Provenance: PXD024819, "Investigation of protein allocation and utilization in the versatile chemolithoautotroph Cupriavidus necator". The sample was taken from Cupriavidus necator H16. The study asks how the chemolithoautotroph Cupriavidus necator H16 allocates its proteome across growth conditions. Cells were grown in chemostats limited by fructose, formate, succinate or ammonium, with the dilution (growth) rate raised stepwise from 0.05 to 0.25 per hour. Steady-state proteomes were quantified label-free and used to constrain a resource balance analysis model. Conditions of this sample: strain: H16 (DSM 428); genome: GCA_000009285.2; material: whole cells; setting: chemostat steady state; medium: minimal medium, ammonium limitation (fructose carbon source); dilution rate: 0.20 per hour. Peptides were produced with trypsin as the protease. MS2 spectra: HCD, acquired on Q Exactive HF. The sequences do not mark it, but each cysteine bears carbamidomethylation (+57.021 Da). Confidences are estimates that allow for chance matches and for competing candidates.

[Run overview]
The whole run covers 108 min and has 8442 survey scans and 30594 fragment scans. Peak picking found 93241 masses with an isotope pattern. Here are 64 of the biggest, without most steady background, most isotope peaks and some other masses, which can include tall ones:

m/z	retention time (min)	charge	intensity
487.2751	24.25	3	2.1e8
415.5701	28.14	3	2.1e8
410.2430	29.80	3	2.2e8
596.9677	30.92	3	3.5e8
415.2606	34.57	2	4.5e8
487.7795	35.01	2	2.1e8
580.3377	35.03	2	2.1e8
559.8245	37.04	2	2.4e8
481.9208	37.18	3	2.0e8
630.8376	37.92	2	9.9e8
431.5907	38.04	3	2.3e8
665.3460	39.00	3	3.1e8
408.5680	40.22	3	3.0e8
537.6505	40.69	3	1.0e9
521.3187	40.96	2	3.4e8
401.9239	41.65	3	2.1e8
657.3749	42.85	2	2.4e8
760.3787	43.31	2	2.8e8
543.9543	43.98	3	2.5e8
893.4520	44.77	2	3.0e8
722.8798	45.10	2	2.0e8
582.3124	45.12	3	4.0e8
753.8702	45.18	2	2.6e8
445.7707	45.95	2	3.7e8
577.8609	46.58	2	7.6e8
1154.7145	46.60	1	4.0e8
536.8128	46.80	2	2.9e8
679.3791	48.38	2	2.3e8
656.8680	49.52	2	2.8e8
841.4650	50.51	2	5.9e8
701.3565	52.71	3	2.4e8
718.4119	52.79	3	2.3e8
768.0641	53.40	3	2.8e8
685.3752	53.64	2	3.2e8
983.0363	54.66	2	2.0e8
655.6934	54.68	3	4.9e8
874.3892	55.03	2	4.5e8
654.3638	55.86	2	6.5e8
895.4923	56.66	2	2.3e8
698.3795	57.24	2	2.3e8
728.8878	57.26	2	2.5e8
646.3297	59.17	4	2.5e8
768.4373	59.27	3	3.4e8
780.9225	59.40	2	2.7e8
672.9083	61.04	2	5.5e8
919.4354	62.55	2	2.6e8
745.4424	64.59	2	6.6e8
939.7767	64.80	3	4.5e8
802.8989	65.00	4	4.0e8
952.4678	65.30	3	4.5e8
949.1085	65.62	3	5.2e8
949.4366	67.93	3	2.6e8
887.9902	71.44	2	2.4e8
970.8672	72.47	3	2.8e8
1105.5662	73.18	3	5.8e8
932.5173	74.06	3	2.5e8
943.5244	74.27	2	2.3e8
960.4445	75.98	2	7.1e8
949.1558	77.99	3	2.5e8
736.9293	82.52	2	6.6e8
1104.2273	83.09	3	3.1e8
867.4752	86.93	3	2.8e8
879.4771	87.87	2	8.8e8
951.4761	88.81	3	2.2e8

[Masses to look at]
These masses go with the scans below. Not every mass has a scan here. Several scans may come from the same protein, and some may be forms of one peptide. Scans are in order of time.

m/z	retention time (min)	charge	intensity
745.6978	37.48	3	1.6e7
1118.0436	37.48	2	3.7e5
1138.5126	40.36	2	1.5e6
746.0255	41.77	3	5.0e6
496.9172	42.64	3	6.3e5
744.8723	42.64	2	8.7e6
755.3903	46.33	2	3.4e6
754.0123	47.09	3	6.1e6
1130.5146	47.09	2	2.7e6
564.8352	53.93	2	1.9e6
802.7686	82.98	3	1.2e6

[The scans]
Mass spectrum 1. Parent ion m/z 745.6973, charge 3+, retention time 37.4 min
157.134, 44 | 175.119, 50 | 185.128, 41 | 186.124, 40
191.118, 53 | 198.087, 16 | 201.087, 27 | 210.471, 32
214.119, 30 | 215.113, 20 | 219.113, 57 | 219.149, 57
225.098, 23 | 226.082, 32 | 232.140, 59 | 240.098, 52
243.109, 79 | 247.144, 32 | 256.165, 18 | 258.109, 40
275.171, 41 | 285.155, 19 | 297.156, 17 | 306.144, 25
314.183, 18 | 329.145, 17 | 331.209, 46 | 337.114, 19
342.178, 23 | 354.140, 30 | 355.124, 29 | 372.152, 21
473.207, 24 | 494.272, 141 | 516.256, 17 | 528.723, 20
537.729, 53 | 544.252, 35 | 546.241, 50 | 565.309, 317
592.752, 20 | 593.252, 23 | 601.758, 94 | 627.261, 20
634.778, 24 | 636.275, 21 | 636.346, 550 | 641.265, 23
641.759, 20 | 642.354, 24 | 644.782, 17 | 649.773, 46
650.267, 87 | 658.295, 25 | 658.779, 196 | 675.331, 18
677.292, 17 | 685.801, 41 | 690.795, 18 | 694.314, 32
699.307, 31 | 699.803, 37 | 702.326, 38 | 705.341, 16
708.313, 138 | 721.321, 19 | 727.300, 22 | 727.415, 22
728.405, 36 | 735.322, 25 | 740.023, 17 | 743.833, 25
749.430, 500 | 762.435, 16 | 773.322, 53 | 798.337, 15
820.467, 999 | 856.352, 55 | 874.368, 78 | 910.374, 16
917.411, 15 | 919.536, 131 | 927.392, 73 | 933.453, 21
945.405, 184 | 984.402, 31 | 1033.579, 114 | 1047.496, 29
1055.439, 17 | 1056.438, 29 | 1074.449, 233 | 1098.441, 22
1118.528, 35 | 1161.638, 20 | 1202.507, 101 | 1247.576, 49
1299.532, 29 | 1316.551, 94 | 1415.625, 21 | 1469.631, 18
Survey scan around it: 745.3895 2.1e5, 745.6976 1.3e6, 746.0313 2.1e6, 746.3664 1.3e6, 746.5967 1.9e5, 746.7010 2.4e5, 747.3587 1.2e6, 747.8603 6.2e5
Peptide: FASTHNDTAEQNVALAAYVGR
Posterior probability: 99%
Assignments: {"int AL-CO": 157.134, "y1": 175.119, "int AL": 185.128, "int NV-CO": 186.124, "a2": 191.118, "int AE": 201.087, "int NV": 214.119, "y2-NH3": 215.113, "b2": 219.113, "y2": 232.140, "int EQ-H2O": 240.098, "int QN": 243.109, "int ALA": 256.165, "int EQ": 258.109, "int NVA": 285.155, "b3": 306.144, "y3-NH3": 314.183, "int AEQ": 329.145, "y3": 331.209, "int QNV": 342.178, "int EQN-H2O": 354.140, "int EQN": 372.152, "b9 2+": 473.207, "y4": 494.272, "a5": 516.256, "b10-H2O 2+": 528.723, "b10 2+": 537.729, "b5": 544.252, "y5": 565.309, "b11-H2O 2+": 592.752, "b11-H2O 2+ M+1": 593.252, "b11 2+": 601.758, "y6": 636.346, "b6-NH3": 641.265, "b12-H2O 2+": 649.773, "b12-NH3 2+": 650.267, "b6": 658.295, "b12 2+": 658.779, "b13-H2O 2+": 699.307, "b13-NH3 2+": 699.803, "b13 2+": 708.313, "b14-NH3 2+": 735.322, "prec-NH3 3+": 740.023, "b14 2+": 743.833, "y7": 749.430, "b7": 773.322, "y8": 820.467, "b8-H2O": 856.352, "b8": 874.368, "a9": 917.411, "y9": 919.536, "b9-H2O": 927.392, "b9": 945.405, "y10": 1033.579, "b10-H2O": 1056.438, "b10": 1074.449, "y11": 1161.638, "b11": 1202.507, "b12-NH3": 1299.532, "b12": 1316.551, "b13": 1415.625, "b14-NH3": 1469.631}

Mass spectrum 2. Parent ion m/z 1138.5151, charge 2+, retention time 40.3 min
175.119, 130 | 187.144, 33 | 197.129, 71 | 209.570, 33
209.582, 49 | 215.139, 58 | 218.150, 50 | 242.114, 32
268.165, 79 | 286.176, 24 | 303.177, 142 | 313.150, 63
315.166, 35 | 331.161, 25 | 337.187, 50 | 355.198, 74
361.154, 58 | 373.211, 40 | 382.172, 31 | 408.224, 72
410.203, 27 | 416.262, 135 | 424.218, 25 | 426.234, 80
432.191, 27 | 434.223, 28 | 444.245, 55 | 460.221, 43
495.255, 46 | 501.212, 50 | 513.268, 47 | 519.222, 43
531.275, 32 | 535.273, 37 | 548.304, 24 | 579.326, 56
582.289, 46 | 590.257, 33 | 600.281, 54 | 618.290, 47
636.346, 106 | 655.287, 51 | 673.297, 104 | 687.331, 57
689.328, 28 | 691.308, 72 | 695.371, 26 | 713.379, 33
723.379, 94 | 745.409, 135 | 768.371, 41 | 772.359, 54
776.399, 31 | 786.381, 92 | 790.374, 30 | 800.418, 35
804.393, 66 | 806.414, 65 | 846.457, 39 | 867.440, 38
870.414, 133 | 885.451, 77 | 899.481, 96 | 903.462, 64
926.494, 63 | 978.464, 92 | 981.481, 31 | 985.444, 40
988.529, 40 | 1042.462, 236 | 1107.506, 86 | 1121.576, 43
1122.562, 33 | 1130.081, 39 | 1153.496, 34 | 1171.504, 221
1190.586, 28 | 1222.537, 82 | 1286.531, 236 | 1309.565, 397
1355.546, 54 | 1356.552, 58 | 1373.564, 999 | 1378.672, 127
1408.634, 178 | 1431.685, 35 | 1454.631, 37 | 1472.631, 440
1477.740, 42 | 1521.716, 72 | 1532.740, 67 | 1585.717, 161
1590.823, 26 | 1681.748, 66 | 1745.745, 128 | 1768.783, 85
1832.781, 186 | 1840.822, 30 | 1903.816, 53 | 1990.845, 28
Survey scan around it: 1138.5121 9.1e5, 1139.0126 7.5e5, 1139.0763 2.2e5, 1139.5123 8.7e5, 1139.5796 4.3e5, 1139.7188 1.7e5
Peptide: LTASASCLVSDEGDM[Oxidation]SGYLQR
Posterior probability: 99%
Assignments: {"y1": 175.119, "a2": 187.144, "b2-H2O": 197.129, "b2": 215.139, "b3-H2O": 268.165, "b3": 286.176, "y2": 303.177, "int TASA": 331.161, "b4-H2O": 355.198, "int SCL": 361.154, "b4": 373.211, "y3": 416.262, "b5-H2O": 426.234, "int ASCL": 432.191, "b5": 444.245, "int SCLV": 460.221, "b6-H2O": 513.268, "b6": 531.275, "y4": 579.326, "y5": 636.346, "b7-H2O": 673.297, "b7": 691.308, "y6": 723.379, "a8": 776.399, "b8-H2O": 786.381, "b8": 804.393, "y7-CH4SO": 806.414, "y7": 870.414, "b9-H2O": 885.451, "b9": 903.462, "y9-CH4SO": 978.464, "y8": 985.444, "y9": 1042.462, "y10-CH4SO": 1107.506, "y10-H2O": 1153.496, "y10": 1171.504, "y11-CH4SO": 1222.537, "y11": 1286.531, "y12-CH4SO": 1309.565, "y12-H2O": 1355.546, "y12-H2O M+1": 1356.552, "y12": 1373.564, "y13-CH4SO": 1408.634, "y13-H2O": 1454.631, "y13": 1472.631, "y14-CH4SO": 1521.716, "y14": 1585.717, "y15-CH4SO": 1681.748, "y15": 1745.745, "y16-CH4SO": 1768.783, "y16": 1832.781, "y17": 1903.816, "y18": 1990.845}

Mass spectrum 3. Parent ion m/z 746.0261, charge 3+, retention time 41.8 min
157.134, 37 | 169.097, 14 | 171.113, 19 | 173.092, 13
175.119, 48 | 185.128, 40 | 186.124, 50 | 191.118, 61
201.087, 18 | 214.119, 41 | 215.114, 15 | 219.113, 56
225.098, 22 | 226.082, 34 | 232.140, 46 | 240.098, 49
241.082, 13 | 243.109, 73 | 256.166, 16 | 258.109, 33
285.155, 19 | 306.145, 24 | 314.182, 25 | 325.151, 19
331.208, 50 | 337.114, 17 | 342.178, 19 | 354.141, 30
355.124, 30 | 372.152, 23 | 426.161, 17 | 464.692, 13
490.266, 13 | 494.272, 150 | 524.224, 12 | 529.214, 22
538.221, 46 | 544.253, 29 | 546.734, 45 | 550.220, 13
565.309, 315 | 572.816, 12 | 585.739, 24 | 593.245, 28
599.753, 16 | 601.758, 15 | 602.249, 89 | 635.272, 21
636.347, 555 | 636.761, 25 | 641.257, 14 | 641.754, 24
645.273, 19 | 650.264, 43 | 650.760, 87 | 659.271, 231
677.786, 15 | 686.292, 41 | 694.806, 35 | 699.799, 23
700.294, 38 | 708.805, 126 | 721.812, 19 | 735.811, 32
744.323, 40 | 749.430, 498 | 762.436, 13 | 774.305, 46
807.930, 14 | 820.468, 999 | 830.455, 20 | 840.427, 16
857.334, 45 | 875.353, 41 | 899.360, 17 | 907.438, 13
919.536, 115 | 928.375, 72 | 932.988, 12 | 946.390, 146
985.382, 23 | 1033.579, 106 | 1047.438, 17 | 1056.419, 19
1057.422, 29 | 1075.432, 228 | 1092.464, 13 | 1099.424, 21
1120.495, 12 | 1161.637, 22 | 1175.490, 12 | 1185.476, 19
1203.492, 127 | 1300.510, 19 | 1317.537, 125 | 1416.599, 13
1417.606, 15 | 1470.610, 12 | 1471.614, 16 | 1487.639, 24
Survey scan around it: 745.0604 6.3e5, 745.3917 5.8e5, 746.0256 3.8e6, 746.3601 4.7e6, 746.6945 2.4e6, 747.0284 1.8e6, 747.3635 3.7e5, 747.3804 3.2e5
Against scan 1, the neutral mass is about 0.99 Da heavier. Shared peaks include scan 1's y4, y5, y6, y7, y8, y9, y10 and y11. Moved by the same mass, divided by the ion's charge: that scan's b7 to 774.305, b8 to 875.353, b9 to 946.390, b10 to 1075.432, b10 2+ to 538.221.
Peptide: FASTHN[Deamidated]DTAEQNVALAAYVGR
Posterior probability: 90%
Assignments: {"int AL-CO": 157.134, "int VA": 171.113, "int TA": 173.092, "y1": 175.119, "int AL": 185.128, "int NV-CO": 186.124, "a2": 191.118, "int AE": 201.087, "int NV": 214.119, "y2-NH3": 215.114, "b2": 219.113, "y2": 232.140, "int EQ-H2O": 240.098, "int QN": 243.109, "int ALA": 256.166, "int EQ": 258.109, "int NVA": 285.155, "b3": 306.145, "y3-NH3": 314.182, "y3": 331.208, "int QNV": 342.178, "int THN[Deamidated]": 354.141, "int EQN": 372.152, "b9-H2O 2+": 464.692, "y4": 494.272, "b10-H2O 2+": 529.214, "b10 2+": 538.221, "b5": 544.253, "y5": 565.309, "b11-H2O 2+": 593.245, "b11 2+": 602.249, "y6": 636.347, "b12-H2O 2+": 650.264, "b12-NH3 2+": 650.760, "b13-H2O 2+": 699.799, "b13-NH3 2+": 700.294, "b13 2+": 708.805, "b14-NH3 2+": 735.811, "b14 2+": 744.323, "y7": 749.430, "b7": 774.305, "y8": 820.468, "b8-H2O": 857.334, "b8": 875.353, "y9": 919.536, "b9-H2O": 928.375, "b9": 946.390, "y10": 1033.579, "a10": 1047.438, "b10-H2O": 1057.422, "b10": 1075.432, "y11": 1161.637, "a11": 1175.490, "b11-H2O": 1185.476, "b11": 1203.492, "b12-NH3": 1300.510, "b12": 1317.537, "b13": 1416.599, "b13 M+1": 1417.606, "b14-NH3": 1470.610, "b14-NH3 M+1": 1471.614, "b14": 1487.639}

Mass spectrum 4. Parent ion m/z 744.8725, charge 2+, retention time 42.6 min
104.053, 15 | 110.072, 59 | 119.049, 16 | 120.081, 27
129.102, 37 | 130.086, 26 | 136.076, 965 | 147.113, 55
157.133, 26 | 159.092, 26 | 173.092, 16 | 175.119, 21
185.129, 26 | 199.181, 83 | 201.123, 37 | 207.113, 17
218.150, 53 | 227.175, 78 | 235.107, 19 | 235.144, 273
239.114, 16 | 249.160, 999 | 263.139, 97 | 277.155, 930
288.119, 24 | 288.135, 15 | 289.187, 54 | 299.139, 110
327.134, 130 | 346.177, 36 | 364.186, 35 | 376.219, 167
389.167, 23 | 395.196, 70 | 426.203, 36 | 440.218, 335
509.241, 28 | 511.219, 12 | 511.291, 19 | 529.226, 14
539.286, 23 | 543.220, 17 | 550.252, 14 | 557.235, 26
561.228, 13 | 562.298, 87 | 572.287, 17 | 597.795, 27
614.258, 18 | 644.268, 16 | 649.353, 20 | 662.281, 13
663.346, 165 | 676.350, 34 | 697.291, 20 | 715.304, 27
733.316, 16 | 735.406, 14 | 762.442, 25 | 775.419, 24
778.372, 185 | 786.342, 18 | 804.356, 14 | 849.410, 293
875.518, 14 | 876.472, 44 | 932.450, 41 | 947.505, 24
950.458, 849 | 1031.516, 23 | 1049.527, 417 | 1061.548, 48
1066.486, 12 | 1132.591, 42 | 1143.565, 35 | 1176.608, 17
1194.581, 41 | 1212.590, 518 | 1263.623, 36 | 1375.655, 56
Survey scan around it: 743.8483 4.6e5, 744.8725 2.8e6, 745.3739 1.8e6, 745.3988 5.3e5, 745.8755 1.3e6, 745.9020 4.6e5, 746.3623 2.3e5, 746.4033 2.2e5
Peptide: IYYVTADTWSAAK
Posterior probability: 99%
Assignments: {"y1-H2O": 129.102, "y1-NH3": 130.086, "imm. Y": 136.076, "y1": 147.113, "imm. W": 159.092, "int TA": 173.092, "y2-NH3": 201.123, "y2": 218.150, "int YV-CO": 235.144, "a2": 249.160, "int YV": 263.139, "b2": 277.155, "int TAD": 288.119, "int TW": 288.135, "y3": 289.187, "int YY-CO": 299.139, "int YY": 327.134, "int YVT-H2O": 346.177, "int YVT": 364.186, "y4": 376.219, "int TADT": 389.167, "int YYV": 426.203, "b3": 440.218, "a4": 511.291, "b4": 539.286, "y5": 562.298, "y11-H2O 2+": 597.795, "y6": 663.346, "y7": 778.372, "y8": 849.410, "y9-H2O": 932.450, "y9": 950.458, "y10-H2O": 1031.516, "y10": 1049.527, "y11-H2O": 1194.581, "y11": 1212.590, "y12": 1375.655}

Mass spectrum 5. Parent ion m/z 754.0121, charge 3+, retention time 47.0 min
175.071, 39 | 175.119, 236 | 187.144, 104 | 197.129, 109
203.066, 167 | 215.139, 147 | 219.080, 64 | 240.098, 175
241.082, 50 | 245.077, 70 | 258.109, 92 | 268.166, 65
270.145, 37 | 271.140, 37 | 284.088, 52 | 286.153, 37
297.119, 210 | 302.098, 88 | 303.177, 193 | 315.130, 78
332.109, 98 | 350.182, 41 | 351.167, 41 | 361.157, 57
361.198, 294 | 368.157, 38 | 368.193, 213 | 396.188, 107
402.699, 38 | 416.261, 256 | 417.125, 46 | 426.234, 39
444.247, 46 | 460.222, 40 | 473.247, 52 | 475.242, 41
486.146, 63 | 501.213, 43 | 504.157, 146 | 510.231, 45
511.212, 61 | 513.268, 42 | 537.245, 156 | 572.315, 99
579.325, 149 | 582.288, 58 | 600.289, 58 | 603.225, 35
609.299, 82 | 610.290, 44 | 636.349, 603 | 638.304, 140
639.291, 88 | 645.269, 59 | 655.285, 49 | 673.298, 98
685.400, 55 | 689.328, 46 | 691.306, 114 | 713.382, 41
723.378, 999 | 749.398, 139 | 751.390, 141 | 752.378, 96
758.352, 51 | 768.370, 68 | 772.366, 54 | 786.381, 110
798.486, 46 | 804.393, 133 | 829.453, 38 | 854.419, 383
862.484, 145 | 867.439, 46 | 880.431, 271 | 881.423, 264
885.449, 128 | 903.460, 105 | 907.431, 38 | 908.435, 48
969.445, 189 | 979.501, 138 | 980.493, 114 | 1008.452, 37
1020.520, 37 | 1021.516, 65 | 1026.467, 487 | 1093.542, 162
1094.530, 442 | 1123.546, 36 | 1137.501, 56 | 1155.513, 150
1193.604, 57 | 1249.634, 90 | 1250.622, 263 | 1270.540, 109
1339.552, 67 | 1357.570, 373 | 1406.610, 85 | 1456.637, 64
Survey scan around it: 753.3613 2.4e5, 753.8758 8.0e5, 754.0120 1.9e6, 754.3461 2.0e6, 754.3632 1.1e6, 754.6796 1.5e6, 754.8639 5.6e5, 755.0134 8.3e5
Compared with scan 2, the neutral mass is about 16.00 Da lighter. Shared peaks include that scan's b8, b9, y1, y2, y3, y4, y5 and y6. Moved by the same mass: scan 2's y7 to 854.419, y8 to 969.445, y9 to 1026.467, y10 to 1155.513, y11 to 1270.540.
Peptide: LTASASCLVSDEGDMSGYLQR
Posterior probability: 99%
Assignments: {"int SD-CO": 175.071, "y1": 175.119, "a2": 187.144, "b2-H2O": 197.129, "int SD": 203.066, "b2": 215.139, "int MS": 219.080, "int DE": 245.077, "b3-H2O": 268.166, "int DEG-H2O": 284.088, "y2-NH3": 286.153, "int DEG": 302.098, "y2": 303.177, "int SDE": 332.109, "int SCL": 361.157, "y3": 416.261, "int DEGD": 417.125, "b5-H2O": 426.234, "b5": 444.247, "int SCLV": 460.222, "b6-H2O": 513.268, "y4": 579.325, "y5": 636.349, "b7-H2O": 673.298, "b7": 691.306, "y6": 723.378, "b8-H2O": 786.381, "b8": 804.393, "y7": 854.419, "b9-H2O": 885.449, "b9": 903.460, "y8": 969.445, "y9-H2O": 1008.452, "y9": 1026.467, "y10-H2O": 1137.501, "y10": 1155.513, "y11": 1270.540, "y12-H2O": 1339.552, "y12": 1357.570, "b14": 1406.610, "y13": 1456.637}

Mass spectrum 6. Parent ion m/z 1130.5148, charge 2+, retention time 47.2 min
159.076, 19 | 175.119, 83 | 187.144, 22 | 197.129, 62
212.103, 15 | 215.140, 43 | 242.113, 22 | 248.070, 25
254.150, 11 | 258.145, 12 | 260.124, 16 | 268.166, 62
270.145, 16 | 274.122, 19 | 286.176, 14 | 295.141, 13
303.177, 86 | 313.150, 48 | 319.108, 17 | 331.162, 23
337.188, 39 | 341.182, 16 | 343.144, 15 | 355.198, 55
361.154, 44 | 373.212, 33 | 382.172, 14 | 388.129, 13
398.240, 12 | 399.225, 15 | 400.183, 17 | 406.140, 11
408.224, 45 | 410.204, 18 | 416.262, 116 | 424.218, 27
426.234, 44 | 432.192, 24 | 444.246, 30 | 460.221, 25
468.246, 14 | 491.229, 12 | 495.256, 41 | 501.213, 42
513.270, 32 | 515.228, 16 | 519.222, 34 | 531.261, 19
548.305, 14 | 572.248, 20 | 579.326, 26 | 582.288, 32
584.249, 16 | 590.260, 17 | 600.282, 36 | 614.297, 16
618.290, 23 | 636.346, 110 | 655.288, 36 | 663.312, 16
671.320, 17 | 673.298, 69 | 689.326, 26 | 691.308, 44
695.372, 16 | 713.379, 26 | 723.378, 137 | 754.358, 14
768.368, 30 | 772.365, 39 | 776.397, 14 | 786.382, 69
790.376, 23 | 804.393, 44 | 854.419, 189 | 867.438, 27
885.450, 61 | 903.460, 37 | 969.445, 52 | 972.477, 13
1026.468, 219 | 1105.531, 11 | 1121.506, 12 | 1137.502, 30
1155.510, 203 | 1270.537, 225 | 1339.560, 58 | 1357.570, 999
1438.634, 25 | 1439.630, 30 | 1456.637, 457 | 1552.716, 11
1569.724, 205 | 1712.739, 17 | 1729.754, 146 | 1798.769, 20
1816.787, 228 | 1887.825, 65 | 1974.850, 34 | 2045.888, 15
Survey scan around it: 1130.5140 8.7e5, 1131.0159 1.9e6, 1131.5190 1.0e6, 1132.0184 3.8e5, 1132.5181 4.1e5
Same neutral mass as scan 5, in a different charge state and at about the same time. The peaks in common include that scan's y6, y7, y8, y9, y10, y11, y12 and y13.
Peptide: LTASASCLVSDEGDMSGYLQR
Posterior probability: 99%
Assignments: {"int AS": 159.076, "y1": 175.119, "a2": 187.144, "b2-H2O": 197.129, "b2": 215.140, "int TAS-H2O": 242.113, "int SC": 248.070, "int TAS": 260.124, "b3-H2O": 268.166, "int CL": 274.122, "b3": 286.176, "y2": 303.177, "int ASC": 319.108, "int TASA": 331.162, "int SCL-H2O": 343.144, "b4-H2O": 355.198, "int SCL": 361.154, "b4": 373.212, "int SASC": 406.140, "y3": 416.262, "b5-H2O": 426.234, "int ASCL": 432.192, "b5": 444.246, "int SCLV": 460.221, "b6-H2O": 513.270, "y4": 579.326, "y5": 636.346, "a7": 663.312, "b7-H2O": 673.298, "b7": 691.308, "y6": 723.378, "a8": 776.397, "b8-H2O": 786.382, "b8": 804.393, "y7": 854.419, "b9-H2O": 885.450, "b9": 903.460, "y8": 969.445, "b10-H2O": 972.477, "y9": 1026.468, "prec-H2O 2+": 1121.506, "y10-H2O": 1137.502, "y10": 1155.510, "y11": 1270.537, "y12-H2O": 1339.560, "y12": 1357.570, "y13-H2O": 1438.634, "y13-H2O M+1": 1439.630, "y13": 1456.637, "y14": 1569.724, "y15-NH3": 1712.739, "y15": 1729.754, "y16-H2O": 1798.769, "y16": 1816.787, "y17": 1887.825, "y18": 1974.850, "y19": 2045.888}

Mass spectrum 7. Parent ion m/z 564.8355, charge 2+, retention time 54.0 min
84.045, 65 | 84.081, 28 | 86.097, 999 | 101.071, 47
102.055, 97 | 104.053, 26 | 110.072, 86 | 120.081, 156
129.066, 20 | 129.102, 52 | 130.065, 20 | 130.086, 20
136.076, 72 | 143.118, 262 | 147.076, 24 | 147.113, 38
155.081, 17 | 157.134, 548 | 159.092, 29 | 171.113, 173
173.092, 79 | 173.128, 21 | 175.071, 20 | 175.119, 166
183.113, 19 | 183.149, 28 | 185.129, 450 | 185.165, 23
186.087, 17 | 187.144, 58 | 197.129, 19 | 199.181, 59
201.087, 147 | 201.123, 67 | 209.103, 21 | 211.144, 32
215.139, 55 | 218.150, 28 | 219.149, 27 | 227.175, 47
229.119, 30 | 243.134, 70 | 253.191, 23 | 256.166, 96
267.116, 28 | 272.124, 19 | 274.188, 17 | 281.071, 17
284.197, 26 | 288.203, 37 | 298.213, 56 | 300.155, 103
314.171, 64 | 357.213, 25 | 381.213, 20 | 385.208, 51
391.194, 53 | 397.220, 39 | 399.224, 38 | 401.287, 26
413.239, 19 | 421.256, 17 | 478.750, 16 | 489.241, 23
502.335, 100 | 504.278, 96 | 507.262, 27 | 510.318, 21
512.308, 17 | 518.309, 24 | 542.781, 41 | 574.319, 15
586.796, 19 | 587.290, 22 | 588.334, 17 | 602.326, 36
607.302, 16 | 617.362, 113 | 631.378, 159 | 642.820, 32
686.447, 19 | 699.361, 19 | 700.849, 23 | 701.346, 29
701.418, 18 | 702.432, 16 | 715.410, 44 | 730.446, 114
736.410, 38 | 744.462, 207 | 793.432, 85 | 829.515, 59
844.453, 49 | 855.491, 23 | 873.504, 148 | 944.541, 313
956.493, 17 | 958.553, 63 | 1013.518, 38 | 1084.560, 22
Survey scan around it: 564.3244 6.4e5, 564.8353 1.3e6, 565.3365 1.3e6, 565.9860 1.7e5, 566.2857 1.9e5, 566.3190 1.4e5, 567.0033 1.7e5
Peptide: GIEVLLLTDR
Posterior probability: 95%
Assignments: {"imm. E-H2O": 84.045, "imm. L/I": 86.097, "imm. E": 102.055, "a2": 143.118, "b2": 171.113, "y1": 175.119, "b3": 300.155, "y6-NH3 2+": 357.213, "b4-H2O": 381.213, "y3": 391.194, "b4": 399.224, "y4": 504.278, "b5": 512.308, "y5": 617.362, "y6": 730.446, "y7": 829.515, "y8": 958.553}
Looks chimeric with: ALAELETLLR/2 at m/z 564.83, with b2 185.129, b3 256.166, y2 288.203, b4 385.208, y3 401.287, y4 502.335, y5 631.378, y6 744.462, y7 873.504, y8 944.541

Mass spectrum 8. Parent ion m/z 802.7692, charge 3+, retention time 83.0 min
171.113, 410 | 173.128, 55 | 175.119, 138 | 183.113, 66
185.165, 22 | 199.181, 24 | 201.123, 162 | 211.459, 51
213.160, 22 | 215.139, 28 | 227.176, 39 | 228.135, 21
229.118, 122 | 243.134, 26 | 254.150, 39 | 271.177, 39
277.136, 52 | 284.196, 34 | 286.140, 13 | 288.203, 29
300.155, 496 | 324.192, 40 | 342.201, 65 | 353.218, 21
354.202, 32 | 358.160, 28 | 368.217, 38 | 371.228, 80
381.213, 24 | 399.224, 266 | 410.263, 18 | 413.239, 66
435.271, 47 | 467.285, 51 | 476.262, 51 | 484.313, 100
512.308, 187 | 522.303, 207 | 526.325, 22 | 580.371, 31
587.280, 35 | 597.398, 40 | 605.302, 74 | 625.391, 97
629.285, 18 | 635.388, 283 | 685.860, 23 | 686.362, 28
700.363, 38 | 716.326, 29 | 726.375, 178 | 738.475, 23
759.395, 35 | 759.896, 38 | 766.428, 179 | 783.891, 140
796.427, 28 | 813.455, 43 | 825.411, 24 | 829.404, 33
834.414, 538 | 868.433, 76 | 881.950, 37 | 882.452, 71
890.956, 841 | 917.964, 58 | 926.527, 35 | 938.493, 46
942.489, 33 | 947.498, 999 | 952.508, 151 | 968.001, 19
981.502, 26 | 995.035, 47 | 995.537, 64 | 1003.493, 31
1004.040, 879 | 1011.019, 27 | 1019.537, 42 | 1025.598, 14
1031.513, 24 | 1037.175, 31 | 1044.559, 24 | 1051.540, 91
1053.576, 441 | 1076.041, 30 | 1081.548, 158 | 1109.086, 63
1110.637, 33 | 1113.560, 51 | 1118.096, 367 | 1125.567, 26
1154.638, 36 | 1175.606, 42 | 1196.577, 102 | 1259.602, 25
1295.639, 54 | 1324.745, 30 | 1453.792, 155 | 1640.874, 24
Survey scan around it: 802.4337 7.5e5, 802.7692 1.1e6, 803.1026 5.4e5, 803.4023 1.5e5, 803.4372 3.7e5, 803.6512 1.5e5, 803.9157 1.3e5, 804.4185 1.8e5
Peptide: GIEVLLLTDRVDEWMLSFLR with an M+1 precursor
Posterior probability: 99%
Assignments: {"b2": 171.113, "int LS-CO": 173.128, "y1": 175.119, "int LS-H2O": 183.113, "int VL-CO": 185.165, "int LL-CO": 199.181, "int LS": 201.123, "int VL": 213.160, "int LT": 215.139, "int LL": 227.176, "int EV": 229.118, "int IE": 243.134, "y2-NH3": 271.177, "y2": 288.203, "b3": 300.155, "int IEV-H2O": 324.192, "int IEV": 342.201, "a4": 371.228, "b4-H2O": 381.213, "b4": 399.224, "y3": 435.271, "a5": 484.313, "b5": 512.308, "y4": 522.303, "a6": 597.398, "b6": 625.391, "y5": 635.388, "y11 2+": 726.375, "b7": 738.475, "y6": 766.428, "y12 2+": 783.891, "prec-H2O 3+": 796.427, "y13-H2O 2+": 825.411, "y13 2+": 834.414, "y14-H2O 2+": 881.950, "y14-H2O 2+ M+1": 882.452, "y14 2+": 890.956, "y15-H2O 2+": 938.493, "y15 2+": 947.498, "y7": 952.508, "y16-H2O 2+": 995.035, "y16-H2O 2+ M+1": 995.537, "y16 2+": 1004.040, "y17-H2O 2+": 1044.559, "y17 2+": 1053.576, "y8": 1081.548, "y18-H2O 2+": 1109.086, "y18 2+": 1118.096, "y9": 1196.577, "y10": 1295.639, "b12": 1324.745, "b13": 1453.792}

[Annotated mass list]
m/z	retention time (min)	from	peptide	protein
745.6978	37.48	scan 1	FASTHNDTAEQNVALAAYVGR	htpG
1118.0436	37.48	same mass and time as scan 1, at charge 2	FASTHNDTAEQNVALAAYVGR	htpG
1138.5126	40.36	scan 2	LTASASCLVSDEGDM[Oxidation]SGYLQR	htpG
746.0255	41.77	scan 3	FASTHN[Deamidated]DTAEQNVALAAYVGR	htpG
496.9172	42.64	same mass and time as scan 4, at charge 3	IYYVTADTWSAAK	htpG
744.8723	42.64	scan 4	IYYVTADTWSAAK	htpG
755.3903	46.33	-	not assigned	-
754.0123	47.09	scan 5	LTASASCLVSDEGDMSGYLQR	htpG
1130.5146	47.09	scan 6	LTASASCLVSDEGDMSGYLQR	htpG
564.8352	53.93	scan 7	GIEVLLLTDR	htpG
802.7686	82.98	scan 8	GIEVLLLTDRVDEWMLSFLR with an M+1 precursor	htpG

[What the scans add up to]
- Scans 1, 2, 3, 4, 5, 6, 7 and 8: 5 peptides of Chaperone protein HtpG (htpG, Q0K8D7). These scans cover residues 411-431, 439-451, 463-482 and 542-562 of its 633 residues.